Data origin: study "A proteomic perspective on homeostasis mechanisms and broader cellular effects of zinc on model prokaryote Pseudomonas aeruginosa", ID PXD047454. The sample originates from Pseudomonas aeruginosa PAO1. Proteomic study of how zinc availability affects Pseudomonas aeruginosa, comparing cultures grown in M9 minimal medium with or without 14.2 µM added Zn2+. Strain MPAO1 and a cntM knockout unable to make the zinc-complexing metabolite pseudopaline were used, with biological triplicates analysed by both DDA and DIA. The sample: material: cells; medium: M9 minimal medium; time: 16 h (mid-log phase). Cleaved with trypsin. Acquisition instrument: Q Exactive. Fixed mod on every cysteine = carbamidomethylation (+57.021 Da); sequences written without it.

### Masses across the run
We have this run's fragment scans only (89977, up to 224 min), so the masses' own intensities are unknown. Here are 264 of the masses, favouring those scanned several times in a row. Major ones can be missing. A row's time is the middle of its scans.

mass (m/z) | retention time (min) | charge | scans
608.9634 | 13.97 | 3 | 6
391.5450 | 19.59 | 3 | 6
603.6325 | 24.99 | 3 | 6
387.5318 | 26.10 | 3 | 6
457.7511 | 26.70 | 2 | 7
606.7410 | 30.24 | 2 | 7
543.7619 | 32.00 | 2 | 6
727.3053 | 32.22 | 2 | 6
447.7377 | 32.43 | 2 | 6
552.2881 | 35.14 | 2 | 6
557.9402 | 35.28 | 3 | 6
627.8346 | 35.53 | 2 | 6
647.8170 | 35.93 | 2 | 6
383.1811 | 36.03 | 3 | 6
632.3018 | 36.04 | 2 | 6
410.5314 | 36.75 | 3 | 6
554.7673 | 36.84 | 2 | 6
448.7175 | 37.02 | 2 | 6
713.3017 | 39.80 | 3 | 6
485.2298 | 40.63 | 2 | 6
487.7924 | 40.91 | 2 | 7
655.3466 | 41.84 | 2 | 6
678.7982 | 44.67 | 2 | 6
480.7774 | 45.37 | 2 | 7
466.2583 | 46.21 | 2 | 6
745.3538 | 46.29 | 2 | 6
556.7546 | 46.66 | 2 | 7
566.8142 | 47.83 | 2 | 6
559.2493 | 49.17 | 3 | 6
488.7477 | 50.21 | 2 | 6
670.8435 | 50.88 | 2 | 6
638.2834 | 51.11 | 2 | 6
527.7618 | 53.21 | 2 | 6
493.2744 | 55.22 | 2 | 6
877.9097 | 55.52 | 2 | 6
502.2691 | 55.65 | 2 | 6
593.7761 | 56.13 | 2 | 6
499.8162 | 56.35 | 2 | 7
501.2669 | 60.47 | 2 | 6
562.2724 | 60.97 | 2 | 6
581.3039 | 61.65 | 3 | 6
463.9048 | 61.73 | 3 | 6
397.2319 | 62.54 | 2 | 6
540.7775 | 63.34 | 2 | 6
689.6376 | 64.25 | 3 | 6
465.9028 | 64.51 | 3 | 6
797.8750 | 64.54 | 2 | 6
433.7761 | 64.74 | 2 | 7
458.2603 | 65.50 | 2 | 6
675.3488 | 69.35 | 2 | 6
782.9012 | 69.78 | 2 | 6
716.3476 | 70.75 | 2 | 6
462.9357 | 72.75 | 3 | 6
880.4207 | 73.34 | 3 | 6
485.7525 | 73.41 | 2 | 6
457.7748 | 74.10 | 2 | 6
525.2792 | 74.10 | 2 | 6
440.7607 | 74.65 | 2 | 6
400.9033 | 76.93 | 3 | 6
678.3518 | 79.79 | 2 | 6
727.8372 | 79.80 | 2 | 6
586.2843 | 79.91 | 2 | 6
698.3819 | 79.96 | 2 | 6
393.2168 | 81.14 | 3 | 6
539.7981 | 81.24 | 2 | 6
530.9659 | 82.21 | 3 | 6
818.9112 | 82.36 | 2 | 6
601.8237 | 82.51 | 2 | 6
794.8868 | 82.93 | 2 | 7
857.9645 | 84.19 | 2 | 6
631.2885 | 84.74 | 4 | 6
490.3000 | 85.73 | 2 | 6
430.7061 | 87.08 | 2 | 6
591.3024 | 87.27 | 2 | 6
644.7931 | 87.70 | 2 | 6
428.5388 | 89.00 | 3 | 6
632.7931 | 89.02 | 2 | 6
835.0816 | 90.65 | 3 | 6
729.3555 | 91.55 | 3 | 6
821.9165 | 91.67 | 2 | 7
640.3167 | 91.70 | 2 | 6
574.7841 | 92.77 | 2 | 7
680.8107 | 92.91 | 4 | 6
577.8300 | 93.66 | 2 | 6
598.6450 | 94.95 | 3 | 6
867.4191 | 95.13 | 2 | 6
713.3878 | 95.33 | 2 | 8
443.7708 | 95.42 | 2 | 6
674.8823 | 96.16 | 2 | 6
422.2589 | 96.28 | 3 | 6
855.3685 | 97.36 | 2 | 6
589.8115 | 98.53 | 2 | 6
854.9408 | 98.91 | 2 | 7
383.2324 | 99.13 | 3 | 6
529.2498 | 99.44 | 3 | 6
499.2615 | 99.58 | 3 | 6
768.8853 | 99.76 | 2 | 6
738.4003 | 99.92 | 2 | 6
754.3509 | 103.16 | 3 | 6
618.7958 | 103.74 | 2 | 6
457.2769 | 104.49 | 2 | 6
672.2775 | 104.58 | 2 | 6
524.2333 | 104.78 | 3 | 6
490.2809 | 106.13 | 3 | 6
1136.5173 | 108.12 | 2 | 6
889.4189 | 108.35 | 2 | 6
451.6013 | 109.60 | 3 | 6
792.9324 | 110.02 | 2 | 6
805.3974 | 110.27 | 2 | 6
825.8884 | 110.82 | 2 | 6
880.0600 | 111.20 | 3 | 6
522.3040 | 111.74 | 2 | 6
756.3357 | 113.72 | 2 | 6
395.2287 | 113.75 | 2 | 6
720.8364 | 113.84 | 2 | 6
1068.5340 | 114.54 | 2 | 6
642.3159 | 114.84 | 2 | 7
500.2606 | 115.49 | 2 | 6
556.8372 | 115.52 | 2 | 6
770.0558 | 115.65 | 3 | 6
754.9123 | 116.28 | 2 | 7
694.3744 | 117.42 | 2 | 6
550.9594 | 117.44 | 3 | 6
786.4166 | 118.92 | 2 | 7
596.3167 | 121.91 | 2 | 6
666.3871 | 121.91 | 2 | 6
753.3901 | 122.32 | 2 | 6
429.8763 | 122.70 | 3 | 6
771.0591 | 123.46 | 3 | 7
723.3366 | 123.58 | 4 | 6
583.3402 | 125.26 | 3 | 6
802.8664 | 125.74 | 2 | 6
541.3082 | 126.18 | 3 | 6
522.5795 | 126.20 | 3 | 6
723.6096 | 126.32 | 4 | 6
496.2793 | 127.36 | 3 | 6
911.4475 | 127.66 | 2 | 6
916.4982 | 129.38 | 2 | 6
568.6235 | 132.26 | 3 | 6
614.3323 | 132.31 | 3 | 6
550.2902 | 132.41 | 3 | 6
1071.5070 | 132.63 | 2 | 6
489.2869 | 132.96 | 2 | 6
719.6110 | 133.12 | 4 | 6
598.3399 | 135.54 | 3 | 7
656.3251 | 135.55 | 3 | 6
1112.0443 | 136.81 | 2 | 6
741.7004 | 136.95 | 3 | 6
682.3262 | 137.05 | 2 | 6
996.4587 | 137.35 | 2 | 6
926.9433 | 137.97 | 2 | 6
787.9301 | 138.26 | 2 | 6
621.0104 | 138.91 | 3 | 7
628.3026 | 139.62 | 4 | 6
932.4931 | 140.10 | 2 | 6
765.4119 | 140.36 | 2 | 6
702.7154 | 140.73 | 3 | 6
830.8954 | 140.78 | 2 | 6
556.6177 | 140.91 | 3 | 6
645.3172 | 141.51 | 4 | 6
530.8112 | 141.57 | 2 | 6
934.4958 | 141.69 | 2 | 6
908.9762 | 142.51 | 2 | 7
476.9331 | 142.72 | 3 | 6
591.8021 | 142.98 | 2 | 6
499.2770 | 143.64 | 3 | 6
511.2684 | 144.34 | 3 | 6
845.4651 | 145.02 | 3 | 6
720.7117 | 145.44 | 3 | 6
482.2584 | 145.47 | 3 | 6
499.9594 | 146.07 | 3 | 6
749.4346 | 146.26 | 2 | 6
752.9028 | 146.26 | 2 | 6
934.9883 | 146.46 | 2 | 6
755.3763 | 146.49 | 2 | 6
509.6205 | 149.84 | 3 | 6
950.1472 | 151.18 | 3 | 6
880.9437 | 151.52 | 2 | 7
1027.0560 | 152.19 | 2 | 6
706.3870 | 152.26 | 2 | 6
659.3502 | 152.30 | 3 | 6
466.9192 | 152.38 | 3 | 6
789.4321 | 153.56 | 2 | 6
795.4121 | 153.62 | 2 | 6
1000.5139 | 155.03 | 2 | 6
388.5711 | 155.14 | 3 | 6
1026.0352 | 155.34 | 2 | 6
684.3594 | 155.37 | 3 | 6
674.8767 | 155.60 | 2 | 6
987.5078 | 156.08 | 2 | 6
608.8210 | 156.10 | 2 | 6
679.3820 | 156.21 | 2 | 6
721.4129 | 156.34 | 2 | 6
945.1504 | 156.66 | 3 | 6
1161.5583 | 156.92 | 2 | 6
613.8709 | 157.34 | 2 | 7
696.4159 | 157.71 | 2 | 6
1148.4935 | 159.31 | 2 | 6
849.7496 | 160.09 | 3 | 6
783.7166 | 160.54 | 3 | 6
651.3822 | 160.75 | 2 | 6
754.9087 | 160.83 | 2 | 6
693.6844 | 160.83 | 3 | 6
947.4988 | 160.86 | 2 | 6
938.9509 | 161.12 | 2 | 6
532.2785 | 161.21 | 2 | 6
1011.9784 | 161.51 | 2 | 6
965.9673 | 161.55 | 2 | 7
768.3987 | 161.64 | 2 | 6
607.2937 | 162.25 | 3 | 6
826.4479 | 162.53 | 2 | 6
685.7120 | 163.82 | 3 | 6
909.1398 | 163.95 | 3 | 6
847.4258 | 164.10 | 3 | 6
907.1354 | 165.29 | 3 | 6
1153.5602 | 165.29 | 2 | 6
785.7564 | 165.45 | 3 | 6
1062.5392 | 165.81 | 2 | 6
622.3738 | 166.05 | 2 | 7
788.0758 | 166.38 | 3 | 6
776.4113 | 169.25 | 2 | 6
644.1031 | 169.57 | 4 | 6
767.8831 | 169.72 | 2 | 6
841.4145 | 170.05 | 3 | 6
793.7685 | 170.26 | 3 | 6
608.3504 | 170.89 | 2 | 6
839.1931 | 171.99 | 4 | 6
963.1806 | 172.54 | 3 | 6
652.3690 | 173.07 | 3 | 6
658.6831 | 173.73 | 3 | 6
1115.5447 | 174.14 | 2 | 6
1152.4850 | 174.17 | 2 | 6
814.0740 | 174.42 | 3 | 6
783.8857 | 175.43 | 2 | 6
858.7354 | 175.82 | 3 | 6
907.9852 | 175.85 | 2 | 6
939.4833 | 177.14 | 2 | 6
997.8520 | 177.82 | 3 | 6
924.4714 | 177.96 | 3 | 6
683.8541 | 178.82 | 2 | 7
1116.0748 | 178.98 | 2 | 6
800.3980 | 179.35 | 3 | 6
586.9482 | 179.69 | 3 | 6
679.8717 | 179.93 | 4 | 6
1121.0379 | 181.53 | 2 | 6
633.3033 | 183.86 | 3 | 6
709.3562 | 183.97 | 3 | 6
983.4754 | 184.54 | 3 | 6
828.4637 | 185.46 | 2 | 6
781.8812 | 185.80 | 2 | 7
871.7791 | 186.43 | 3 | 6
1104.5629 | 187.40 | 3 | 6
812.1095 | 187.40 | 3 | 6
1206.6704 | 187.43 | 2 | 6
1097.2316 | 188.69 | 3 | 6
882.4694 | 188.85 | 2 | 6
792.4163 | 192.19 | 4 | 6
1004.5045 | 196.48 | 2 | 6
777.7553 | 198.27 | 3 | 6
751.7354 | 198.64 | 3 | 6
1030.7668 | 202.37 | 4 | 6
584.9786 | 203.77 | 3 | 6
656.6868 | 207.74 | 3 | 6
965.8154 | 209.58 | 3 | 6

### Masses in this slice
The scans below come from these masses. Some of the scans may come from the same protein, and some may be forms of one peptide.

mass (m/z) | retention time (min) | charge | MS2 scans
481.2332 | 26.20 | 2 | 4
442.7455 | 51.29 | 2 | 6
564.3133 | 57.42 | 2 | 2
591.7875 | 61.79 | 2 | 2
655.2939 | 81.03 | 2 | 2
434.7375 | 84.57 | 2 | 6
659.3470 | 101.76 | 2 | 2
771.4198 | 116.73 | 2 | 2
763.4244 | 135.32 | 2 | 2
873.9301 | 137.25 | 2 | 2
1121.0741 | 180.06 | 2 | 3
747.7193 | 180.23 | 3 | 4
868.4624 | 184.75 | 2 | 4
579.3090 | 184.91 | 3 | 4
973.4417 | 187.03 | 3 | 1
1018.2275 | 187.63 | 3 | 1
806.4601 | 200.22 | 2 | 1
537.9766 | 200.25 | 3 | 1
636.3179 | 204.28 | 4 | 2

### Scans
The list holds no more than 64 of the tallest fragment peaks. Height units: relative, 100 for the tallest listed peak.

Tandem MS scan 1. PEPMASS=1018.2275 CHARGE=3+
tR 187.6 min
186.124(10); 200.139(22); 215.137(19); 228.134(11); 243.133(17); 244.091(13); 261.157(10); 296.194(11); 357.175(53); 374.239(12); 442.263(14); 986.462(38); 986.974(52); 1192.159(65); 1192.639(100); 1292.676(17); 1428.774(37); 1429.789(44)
Proposed sequence: LENISLPALTIDDTKPLTIDVVTTDIGGK, 60% or something else, 40%
Protein: DUF6160 domain-containing protein (PA1761, Q9I2X8), if the peptide is right
Fragment ions:
261.157 → y3
374.239 → y4
1428.774 → y14
1192.159 → y23²⁺
243.133 → b2
357.175 → b3
186.124 → y2-H2O
215.137 → a2
228.134 → internal IGG
1429.789 → y14 isotope

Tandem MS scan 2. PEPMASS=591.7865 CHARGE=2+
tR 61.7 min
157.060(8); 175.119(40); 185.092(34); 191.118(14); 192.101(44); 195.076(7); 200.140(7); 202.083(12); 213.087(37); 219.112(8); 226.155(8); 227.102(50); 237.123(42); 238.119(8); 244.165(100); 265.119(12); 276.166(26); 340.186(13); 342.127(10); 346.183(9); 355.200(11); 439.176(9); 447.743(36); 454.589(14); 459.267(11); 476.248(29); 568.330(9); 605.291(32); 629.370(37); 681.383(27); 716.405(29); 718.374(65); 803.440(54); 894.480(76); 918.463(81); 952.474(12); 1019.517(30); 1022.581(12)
Proposed sequence: YTDSSGLIGNR, 90%
Protein: Mucoidy inhibitor MuiA (PA1494, Q9I3L8)
Fragment ions:
175.119 → y1
346.183 → y3
459.267 → y4
629.370 → y6
716.405 → y7
803.440 → y8
918.463 → y9
1019.517 → y10
265.119 → b2
237.123 → a2
Another precursor seems to contribute: ETAYLEAETR, 2+, precursor 591.79. Ions: y2 276.166, y4 476.248, y5 605.291, y6 718.374, y8 952.474

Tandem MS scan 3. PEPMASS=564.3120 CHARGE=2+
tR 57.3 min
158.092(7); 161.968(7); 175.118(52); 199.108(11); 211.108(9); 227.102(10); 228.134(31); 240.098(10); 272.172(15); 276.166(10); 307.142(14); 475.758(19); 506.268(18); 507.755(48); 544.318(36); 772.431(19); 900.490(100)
Proposed sequence: VQQLDQQLR, 99%
Protein: Mucoidy inhibitor MuiA (PA1494, Q9I3L8)
Fragment ions:
175.118 → y1
544.318 → y4
772.431 → y6
900.490 → y7
228.134 → b2
158.092 → y1-NH3
506.268 → y8-NH3²⁺
211.108 → b2-NH3

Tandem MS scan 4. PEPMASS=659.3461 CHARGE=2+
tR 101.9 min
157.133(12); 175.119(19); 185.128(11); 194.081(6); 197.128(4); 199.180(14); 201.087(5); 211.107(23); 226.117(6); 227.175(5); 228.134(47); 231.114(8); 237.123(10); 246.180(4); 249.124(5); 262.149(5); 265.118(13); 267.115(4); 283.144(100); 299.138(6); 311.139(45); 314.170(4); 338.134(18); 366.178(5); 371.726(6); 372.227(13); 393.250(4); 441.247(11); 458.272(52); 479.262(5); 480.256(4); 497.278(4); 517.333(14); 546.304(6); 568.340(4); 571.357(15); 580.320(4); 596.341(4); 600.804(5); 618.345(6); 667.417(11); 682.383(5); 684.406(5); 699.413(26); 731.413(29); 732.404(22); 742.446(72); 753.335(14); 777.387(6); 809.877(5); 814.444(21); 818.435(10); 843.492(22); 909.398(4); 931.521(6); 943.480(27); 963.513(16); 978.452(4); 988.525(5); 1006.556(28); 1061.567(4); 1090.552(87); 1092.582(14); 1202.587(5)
Proposed sequence: VQFEDQLPVSR, 99%
Protein: Mucoidy inhibitor MuiA (PA1494, Q9I3L8)
Fragment ions:
175.119 → y1
262.149 → y2
458.272 → y4
571.357 → y5
699.413 → y6
814.444 → y7
943.480 → y8
1090.552 → y9
228.134 → b2
441.247 → y4-NH3
682.383 → y6-NH3
600.804 → y10-H2O²⁺
211.107 → b2-NH3

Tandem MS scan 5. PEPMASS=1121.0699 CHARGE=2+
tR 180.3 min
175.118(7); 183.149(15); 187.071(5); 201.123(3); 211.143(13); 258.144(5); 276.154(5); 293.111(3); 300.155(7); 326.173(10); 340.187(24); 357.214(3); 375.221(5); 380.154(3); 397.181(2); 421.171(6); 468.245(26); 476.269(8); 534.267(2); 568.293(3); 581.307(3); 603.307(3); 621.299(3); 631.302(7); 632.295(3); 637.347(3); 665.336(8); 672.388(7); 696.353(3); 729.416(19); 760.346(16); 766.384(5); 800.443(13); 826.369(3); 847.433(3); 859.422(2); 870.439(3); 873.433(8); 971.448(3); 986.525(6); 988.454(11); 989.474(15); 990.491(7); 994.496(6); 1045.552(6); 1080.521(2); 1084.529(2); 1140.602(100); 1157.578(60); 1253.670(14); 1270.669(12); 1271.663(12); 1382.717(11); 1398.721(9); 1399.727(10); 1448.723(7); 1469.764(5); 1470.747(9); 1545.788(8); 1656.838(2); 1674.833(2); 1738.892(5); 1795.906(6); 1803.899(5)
Proposed sequence: DLPLEQYEIPGWAGPVTVEK, 99%
Protein: Uracil phosphoribosyltransferase (upp, Q9HVE6)
Fragment ions:
276.154 → y2
375.221 → y3
476.269 → y4
672.388 → y6
729.416 → y7
800.443 → y8
986.525 → y9
1140.602 → y11
1253.670 → y12
1382.717 → y13
1545.788 → y14
326.173 → b3
568.293 → b5
696.353 → b6
859.422 → b7
988.454 → b8
258.144 → y2-H2O
357.214 → y3-H2O
1656.838 → y15-NH3
971.448 → b8-NH3
1084.529 → b9-NH3
201.123 → a2
183.149 → internal LP-CO
211.143 → internal LP
293.111 → internal YE
340.187 → internal PLE
421.171 → internal EQY
468.245 → internal PLEQ
631.302 → internal PLEQY
760.346 → internal PLEQYE
Another precursor seems to contribute: GELFGPGNAQLPAPNMLMIDR, 2+, precursor 1121.07. Ions: y1 175.118, b2 187.071, b3 300.155, y4 534.267, y10 1157.578, y12 1398.721

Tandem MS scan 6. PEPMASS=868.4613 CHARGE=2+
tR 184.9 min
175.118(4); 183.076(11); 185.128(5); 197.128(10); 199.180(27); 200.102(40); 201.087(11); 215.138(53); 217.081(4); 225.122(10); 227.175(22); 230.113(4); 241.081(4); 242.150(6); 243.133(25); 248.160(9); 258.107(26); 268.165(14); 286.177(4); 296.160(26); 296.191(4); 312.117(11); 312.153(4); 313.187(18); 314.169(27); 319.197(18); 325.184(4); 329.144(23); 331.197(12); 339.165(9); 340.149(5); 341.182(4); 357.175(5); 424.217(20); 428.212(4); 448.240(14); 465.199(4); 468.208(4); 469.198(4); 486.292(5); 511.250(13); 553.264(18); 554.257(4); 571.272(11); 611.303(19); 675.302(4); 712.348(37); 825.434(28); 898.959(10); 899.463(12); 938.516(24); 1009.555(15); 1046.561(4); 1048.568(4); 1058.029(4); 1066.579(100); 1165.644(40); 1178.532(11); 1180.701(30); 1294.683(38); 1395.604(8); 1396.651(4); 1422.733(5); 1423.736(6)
Proposed sequence: ELAQEVGALLTYEATK, 99%
Protein: Uracil phosphoribosyltransferase (upp, Q9HVE6)
Fragment ions:
248.160 → y2
319.197 → y3
448.240 → y4
611.303 → y5
712.348 → y6
825.434 → y7
938.516 → y8
1009.555 → y9
1066.579 → y10
1165.644 → y11
1294.683 → y12
1422.733 → y13
243.133 → b2
314.169 → b3
571.272 → b5
1048.568 → y10-H2O
225.122 → b2-H2O
296.160 → b3-H2O
424.217 → b4-H2O
553.264 → b5-H2O
215.138 → a2
286.177 → a3
183.076 → internal EA-H2O
185.128 → internal LA
199.180 → internal LL-CO
200.102 → internal AQ
201.087 → internal EA
227.175 → internal LL
230.113 → internal QE-CO
242.150 → internal GAL
258.107 → internal QE
313.187 → internal LAQ
329.144 → internal AQE
339.165 → internal QEV-H2O
357.175 → internal QEV
428.212 → internal AQEV
465.199 → internal TYEA
1423.736 → y13 isotope

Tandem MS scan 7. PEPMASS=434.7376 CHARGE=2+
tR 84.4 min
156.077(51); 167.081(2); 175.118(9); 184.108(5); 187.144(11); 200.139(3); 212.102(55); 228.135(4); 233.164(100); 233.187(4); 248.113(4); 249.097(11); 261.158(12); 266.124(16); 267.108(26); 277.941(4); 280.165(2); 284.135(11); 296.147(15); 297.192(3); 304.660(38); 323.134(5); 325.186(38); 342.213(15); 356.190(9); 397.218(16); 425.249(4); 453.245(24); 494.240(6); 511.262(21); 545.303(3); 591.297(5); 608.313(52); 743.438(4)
Proposed sequence: no reliable match

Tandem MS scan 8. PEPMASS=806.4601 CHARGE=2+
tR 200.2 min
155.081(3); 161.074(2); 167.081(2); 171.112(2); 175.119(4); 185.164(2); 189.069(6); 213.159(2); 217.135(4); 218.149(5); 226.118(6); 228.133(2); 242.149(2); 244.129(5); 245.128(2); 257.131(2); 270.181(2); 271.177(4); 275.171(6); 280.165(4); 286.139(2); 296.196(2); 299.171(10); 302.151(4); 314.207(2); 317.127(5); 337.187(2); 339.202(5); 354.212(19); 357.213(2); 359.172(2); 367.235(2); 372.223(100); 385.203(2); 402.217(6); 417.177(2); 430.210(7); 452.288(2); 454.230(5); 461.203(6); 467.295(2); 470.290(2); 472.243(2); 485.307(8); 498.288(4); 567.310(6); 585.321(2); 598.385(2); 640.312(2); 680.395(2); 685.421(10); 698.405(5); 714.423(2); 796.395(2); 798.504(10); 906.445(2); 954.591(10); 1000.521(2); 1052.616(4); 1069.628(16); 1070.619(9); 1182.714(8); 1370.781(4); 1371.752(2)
Proposed sequence: AGIGMLDGVLSLIPGAK, 99%
Protein: Uracil phosphoribosyltransferase (upp, Q9HVE6)
Fragment ions:
218.149 → y2
275.171 → y3
372.223 → y4
485.307 → y5
598.385 → y6
685.421 → y7
798.504 → y8
954.591 → y10
1069.628 → y11
1182.714 → y12
1370.781 → y14
242.149 → b3
299.171 → b4
430.210 → b5
354.212 → y4-H2O
640.312 → b7-H2O
796.395 → b9-H2O
271.177 → a4
402.217 → a5
155.081 → internal PG
161.074 → internal GM-CO
171.112 → internal GI
185.164 → internal VL-CO
189.069 → internal GM
213.159 → internal VL
226.118 → internal PGA
228.133 → internal GIG
270.181 → internal GVL
286.139 → internal LDG
296.196 → internal LSL-H2O
302.151 → internal IGM
314.207 → internal LSL
339.202 → internal IPGA
357.213 → internal GVLS
359.172 → internal GIGM
417.177 → internal GMLD

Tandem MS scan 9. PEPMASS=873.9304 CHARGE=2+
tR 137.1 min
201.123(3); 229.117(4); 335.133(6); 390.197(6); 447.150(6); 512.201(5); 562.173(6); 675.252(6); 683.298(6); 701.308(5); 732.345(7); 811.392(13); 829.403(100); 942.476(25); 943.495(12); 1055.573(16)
Proposed sequence: LDENGYIIPGLGDAGDK, 90%
Protein: Uracil phosphoribosyltransferase (upp, Q9HVE6)
Fragment ions:
390.197 → y4
732.345 → y8
829.403 → y9
942.476 → y10
1055.573 → y11
229.117 → b2
811.392 → y9-H2O
512.201 → b5-NH3
675.252 → b6-NH3
201.123 → a2
335.133 → internal NGY

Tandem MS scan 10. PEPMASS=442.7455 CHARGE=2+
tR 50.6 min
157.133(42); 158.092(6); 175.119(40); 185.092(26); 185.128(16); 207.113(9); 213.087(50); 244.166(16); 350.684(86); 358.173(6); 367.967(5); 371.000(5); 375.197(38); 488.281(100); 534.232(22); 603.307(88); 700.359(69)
Proposed sequence: LAPDIAER, 98%
Protein: Uracil phosphoribosyltransferase (upp, Q9HVE6)
Fragment ions:
175.119 → y1
375.197 → y3
488.281 → y4
603.307 → y5
700.359 → y6
350.684 → y6²⁺
185.128 → b2
158.092 → y1-NH3
358.173 → y3-NH3
157.133 → a2
185.092 → internal PD-CO
213.087 → internal PD

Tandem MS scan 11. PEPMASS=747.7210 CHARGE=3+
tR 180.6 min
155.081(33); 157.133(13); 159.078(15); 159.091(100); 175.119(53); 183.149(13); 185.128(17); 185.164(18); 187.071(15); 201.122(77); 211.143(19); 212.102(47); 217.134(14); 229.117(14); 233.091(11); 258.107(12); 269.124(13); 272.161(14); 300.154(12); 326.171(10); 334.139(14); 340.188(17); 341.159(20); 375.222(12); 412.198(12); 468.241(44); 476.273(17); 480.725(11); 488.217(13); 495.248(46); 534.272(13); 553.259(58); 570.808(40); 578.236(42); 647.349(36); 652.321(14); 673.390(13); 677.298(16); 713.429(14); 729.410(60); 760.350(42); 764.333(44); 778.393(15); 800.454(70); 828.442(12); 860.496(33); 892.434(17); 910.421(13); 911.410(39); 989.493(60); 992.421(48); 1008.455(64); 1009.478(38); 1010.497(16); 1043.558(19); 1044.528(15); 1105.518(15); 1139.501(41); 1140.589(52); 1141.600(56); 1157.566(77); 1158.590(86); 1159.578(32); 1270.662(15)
The same neutral mass as scan 5, at another charge and at about the same time. Recurring here: scan 5's b3, y3, y4, y7, y8 and y11.
Proposed sequence: DLPLEQYEIPGWAGPVTVEK, 90%
Protein: Uracil phosphoribosyltransferase (upp, Q9HVE6)
Fragment ions:
375.222 → y3
476.273 → y4
729.410 → y7
800.454 → y8
1043.558 → y10
1140.589 → y11
570.808 → y11²⁺
229.117 → b2
326.171 → b3
828.442 → y15-H2O²⁺
201.122 → a2
340.188 → internal PLE
341.159 → internal PGW
412.198 → internal PGWA
760.350 → internal PLEQYE
159.091 → immonium W
1141.600 → y11 isotope
Another precursor seems to contribute: DAFMLHYNFPPFSVGECGR, 3+, precursor 748.67. Ions: y1 175.119, b2 187.071, b3 334.139, y5 578.236, y6 677.298, y7 764.333, y8 911.410, y9 1008.455, b9 1139.501

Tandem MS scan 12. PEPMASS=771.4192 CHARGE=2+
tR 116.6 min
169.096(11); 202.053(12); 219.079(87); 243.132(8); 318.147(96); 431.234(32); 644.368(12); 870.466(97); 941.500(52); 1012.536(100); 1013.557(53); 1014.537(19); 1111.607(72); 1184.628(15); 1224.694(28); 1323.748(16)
Proposed sequence: AM[Oxidation]VLVAAPEGIEAVR, 99%
Protein: Uracil phosphoribosyltransferase (upp, Q9HVE6)
Fragment ions:
644.368 → y6
870.466 → y8
941.500 → y9
1012.536 → y10
1111.607 → y11
1224.694 → y12
1323.748 → y13
219.079 → b2
318.147 → b3
431.234 → b4
169.096 → internal AP
243.132 → internal IE

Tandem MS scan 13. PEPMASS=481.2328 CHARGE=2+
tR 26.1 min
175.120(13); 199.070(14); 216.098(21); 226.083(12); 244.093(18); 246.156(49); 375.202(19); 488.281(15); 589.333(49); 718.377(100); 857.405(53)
Proposed sequence: NEETLEAR, 99%
Protein: Uracil phosphoribosyltransferase (upp, Q9HVE6)
Fragment ions:
175.120 → y1
246.156 → y2
375.202 → y3
488.281 → y4
589.333 → y5
718.377 → y6
244.093 → b2
226.083 → b2-H2O
216.098 → a2

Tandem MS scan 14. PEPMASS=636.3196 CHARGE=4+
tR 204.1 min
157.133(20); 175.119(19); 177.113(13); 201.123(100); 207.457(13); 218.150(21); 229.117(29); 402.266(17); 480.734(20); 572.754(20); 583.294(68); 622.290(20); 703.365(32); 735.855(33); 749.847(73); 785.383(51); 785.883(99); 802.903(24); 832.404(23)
Proposed sequence: none found

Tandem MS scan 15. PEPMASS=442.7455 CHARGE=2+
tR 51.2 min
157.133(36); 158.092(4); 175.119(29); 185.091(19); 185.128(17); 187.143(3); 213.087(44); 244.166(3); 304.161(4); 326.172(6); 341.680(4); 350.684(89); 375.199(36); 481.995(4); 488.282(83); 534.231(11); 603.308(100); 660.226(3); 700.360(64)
Same precursor as scan 10. The peaks in common include scan 10's b2, y1, y3, y4, y5, y6 and y6²⁺.
Proposed sequence: LAPDIAER, 98%
Protein: Uracil phosphoribosyltransferase (upp, Q9HVE6)
Fragment ions:
175.119 → y1
304.161 → y2
375.199 → y3
488.282 → y4
603.308 → y5
700.360 → y6
350.684 → y6²⁺
185.128 → b2
158.092 → y1-NH3
341.680 → y6-H2O²⁺
157.133 → a2
185.091 → internal PD-CO
213.087 → internal PD
326.172 → internal PDI

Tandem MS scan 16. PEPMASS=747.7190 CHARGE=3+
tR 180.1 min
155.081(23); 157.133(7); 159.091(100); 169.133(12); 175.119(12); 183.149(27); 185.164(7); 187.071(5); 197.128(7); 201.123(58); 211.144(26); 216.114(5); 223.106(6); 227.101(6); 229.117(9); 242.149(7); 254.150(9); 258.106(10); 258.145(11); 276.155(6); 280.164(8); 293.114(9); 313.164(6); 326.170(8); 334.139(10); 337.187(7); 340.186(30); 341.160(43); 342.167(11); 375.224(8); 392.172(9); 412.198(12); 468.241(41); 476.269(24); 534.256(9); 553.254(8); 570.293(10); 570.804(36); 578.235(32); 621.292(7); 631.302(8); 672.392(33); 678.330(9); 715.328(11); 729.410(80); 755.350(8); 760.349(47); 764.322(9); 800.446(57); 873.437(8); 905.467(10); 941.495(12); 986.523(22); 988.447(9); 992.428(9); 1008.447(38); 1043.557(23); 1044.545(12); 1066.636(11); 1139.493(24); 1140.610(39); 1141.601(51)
Same precursor as scan 11. The peaks in common include that scan's b3, y3, y4, y7, y8, y10, y11 and y11²⁺.
Proposed sequence: DLPLEQYEIPGWAGPVTVEK, 99%
Protein: Uracil phosphoribosyltransferase (upp, Q9HVE6)
Fragment ions:
276.155 → y2
375.224 → y3
476.269 → y4
672.392 → y6
729.410 → y7
800.446 → y8
986.523 → y9
1043.557 → y10
1140.610 → y11
570.804 → y11²⁺
229.117 → b2
326.170 → b3
988.447 → b8
258.145 → y2-H2O
201.123 → a2
155.081 → internal PG
169.133 → internal PV-CO
183.149 → internal LP-CO
197.128 → internal PV
211.144 → internal LP
254.150 → internal GPV
258.106 → internal EQ
293.114 → internal YE
340.186 → internal PLE
341.160 → internal PGW
412.198 → internal PGWA
468.241 → internal PLEQ
534.256 → internal LEQY
631.302 → internal PLEQY
760.349 → internal PLEQYE
159.091 → immonium W
Another precursor seems to contribute: DAFMLHYNFPPFSVGECGR, 3+, precursor 748.67. Ions: y1 175.119, b2 187.071, b3 334.139, y3 392.172, y5 578.235, b8 992.428, y9 1008.447, b9 1139.493

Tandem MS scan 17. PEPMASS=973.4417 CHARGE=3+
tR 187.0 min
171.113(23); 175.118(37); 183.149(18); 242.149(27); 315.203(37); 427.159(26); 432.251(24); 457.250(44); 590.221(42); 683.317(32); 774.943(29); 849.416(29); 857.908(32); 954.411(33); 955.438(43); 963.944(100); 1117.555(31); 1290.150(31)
Proposed sequence: unassigned

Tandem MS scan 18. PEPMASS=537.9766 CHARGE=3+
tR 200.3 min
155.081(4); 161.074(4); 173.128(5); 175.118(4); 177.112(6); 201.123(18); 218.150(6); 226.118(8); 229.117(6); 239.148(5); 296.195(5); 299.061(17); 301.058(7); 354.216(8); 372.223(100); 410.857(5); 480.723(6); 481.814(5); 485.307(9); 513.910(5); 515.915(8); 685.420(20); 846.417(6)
The same neutral mass as scan 8, at another charge and at about the same time. The peaks in common include scan 8's y2, y4, y5 and y7.
Proposed sequence: AGIGMLDGVLSLIPGAK, 90%
Protein: Uracil phosphoribosyltransferase (upp, Q9HVE6)
Fragment ions:
218.150 → y2
372.223 → y4
485.307 → y5
685.420 → y7
201.123 → y2-NH3
354.216 → y4-H2O
155.081 → internal PG
226.118 → internal PGA
229.117 → internal LD

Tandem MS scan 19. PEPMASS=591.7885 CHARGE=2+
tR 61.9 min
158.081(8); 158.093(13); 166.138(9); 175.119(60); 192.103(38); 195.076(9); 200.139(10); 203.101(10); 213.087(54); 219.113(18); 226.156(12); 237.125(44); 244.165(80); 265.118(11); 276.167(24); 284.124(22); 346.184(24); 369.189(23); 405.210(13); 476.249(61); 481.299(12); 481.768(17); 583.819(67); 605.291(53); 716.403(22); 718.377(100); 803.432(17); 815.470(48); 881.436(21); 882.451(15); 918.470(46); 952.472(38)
Proposed sequence: ETAYLEAETR, 90%
Protein: Mucoidy inhibitor MuiA (PA1494, Q9I3L8)
Fragment ions:
175.119 → y1
276.167 → y2
405.210 → y3
476.249 → y4
605.291 → y5
718.377 → y6
881.436 → y7
952.472 → y8
158.093 → y1-NH3
213.087 → b2-H2O
284.124 → b3-H2O
203.101 → a2

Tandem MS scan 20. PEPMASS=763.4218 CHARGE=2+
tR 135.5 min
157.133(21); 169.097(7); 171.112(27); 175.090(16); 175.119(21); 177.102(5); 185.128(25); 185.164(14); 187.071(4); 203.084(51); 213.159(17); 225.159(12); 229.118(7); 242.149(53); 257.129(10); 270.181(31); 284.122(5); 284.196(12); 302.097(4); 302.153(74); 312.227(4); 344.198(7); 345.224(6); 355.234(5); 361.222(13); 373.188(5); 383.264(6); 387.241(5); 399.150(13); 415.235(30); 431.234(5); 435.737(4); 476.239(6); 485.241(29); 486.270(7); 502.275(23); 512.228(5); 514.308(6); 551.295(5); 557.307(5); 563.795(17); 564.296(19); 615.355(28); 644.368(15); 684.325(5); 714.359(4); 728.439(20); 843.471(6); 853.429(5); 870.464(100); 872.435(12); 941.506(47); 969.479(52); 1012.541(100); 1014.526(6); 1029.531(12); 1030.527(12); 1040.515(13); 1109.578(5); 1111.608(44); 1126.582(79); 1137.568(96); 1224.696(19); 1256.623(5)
Compared with scan 12, the neutral mass is about 15.99 Da lighter. Recurring here: scan 12's y6, y8, y9, y10, y11 and y12. Moved by the same mass: scan 12's b2 to 203.084, b3 to 302.153, b4 to 415.235.
Proposed sequence: AMVLVAAPEGIEAVR, 99%
Protein: Uracil phosphoribosyltransferase (upp, Q9HVE6)
Fragment ions:
175.119 → y1
345.224 → y3
644.368 → y6
870.464 → y8
435.737 → y8²⁺
941.506 → y9
1012.541 → y10
1111.608 → y11
1224.696 → y12
203.084 → b2
302.153 → b3
415.235 → b4
514.308 → b5
175.090 → a2
387.241 → a4
169.097 → internal AP
185.164 → internal VL-CO
187.071 → internal EG
213.159 → internal VL
242.149 → internal VAA
284.122 → internal PEG
284.196 → internal LVA
312.227 → internal VLV
344.198 → internal MVL
355.234 → internal LVAA
383.264 → internal VLVA
Another precursor seems to contribute: GLVEPGEDILAAANR, 2+, precursor 762.90. Ions: b2 171.112, b3 270.181, y4 431.234, y5 502.275, y6 615.355, y7 728.439, y8 843.471, y10 1029.531, y11 1126.582

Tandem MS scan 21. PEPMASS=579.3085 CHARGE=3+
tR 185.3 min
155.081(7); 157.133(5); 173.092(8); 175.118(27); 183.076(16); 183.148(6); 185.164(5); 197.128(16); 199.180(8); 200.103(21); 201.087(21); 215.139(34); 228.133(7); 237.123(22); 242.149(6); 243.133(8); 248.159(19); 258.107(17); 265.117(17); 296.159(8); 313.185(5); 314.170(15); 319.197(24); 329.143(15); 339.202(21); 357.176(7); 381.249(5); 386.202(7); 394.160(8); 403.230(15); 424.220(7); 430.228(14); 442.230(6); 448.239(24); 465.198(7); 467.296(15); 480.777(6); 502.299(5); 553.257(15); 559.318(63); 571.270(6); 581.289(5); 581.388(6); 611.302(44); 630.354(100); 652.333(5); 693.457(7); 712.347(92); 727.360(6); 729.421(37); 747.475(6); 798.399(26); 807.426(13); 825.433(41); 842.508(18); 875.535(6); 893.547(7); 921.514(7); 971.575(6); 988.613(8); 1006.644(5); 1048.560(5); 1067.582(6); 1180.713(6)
The same neutral mass as scan 6, in a different charge state and at about the same time. Recurring here: scan 6's b3, b5, y2, y3, y4, y5, y6 and y7.
Proposed sequence: ELAQEVGALLTYEATK, 99%
Protein: Uracil phosphoribosyltransferase (upp, Q9HVE6)
Fragment ions:
248.159 → y2
319.197 → y3
448.239 → y4
611.302 → y5
712.347 → y6
825.433 → y7
243.133 → b2
314.170 → b3
442.230 → b4
571.270 → b5
727.360 → b7
798.399 → b8
430.228 → y4-H2O
807.426 → y7-H2O
1048.560 → y10-H2O
296.159 → b3-H2O
424.220 → b4-H2O
553.257 → b5-H2O
652.333 → b6-H2O
215.139 → a2
228.133 → internal VGA
242.149 → internal GAL
313.185 → internal LAQ
329.143 → internal AQE
357.176 → internal QEV
394.160 → internal TYE
465.198 → internal TYEA
Another precursor seems to contribute: EALLKPLQLVAGVVER, 3+, precursor 579.02. Ions: y1 175.118, b2 201.087, y3 403.230, y4 502.299, y5 559.318, y6 630.354, y7 729.421, y8 842.508, b8 893.547

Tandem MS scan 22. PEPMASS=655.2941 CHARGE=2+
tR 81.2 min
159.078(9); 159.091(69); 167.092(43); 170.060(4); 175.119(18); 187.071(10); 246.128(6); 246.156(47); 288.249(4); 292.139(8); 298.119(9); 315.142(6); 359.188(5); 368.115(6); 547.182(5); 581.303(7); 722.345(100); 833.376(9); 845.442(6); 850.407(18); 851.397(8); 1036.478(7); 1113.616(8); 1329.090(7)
Proposed sequence: DASWQPTYDAR, 99%
Protein: Mucoidy inhibitor MuiA (PA1494, Q9I3L8)
Fragment ions:
175.119 → y1
246.156 → y2
722.345 → y6
850.407 → y7
1036.478 → y8
187.071 → b2
833.376 → y7-NH3
159.078 → a2
159.091 → immonium W

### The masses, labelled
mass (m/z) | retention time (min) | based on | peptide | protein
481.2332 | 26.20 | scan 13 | NEETLEAR | upp
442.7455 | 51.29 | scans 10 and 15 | LAPDIAER | upp
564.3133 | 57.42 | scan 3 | VQQLDQQLR | Mucoidy inhibitor MuiA (Q9I3L8)
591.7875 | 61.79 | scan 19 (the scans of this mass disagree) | ETAYLEAETR | Mucoidy inhibitor MuiA (Q9I3L8)
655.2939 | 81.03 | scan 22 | DASWQPTYDAR | Mucoidy inhibitor MuiA (Q9I3L8)
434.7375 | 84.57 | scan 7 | unassigned | -
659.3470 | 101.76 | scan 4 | VQFEDQLPVSR | Mucoidy inhibitor MuiA (Q9I3L8)
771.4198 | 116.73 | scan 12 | AM[Oxidation]VLVAAPEGIEAVR | upp
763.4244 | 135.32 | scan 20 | AMVLVAAPEGIEAVR | upp
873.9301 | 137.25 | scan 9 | LDENGYIIPGLGDAGDK | upp
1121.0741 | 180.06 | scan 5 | DLPLEQYEIPGWAGPVTVEK | upp
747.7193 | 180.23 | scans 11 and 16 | DLPLEQYEIPGWAGPVTVEK | upp
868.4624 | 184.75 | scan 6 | ELAQEVGALLTYEATK | upp
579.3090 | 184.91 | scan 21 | ELAQEVGALLTYEATK | upp
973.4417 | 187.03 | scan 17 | unassigned | -
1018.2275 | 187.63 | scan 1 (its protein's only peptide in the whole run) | LENISLPALTIDDTKPLTIDVVTTDIGGK (uncertain) | DUF6160 domain-containing protein (Q9I2X8), if the peptide is right (rests on one peptide)
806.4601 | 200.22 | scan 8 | AGIGMLDGVLSLIPGAK | upp
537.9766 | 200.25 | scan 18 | AGIGMLDGVLSLIPGAK | upp
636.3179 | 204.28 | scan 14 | unassigned | -

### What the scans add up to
- Scans 2, 3, 4, 19 and 22: 5 peptides of Mucoidy inhibitor MuiA (PA1494, Q9I3L8). These scans cover residues 102-110, 229-239, 390-399, 454-464 and 485-495 of its 551 residues.
- Scans 5, 6, 8, 9, 10, 11, 12, 13, 15, 16, 18, 20 and 21: 7 peptides of Uracil phosphoribosyltransferase (upp, Q9HVE6). These scans cover residues 30-65, 79-95, 104-111, 117-124, 156-170 and 187-203 of its 212 residues.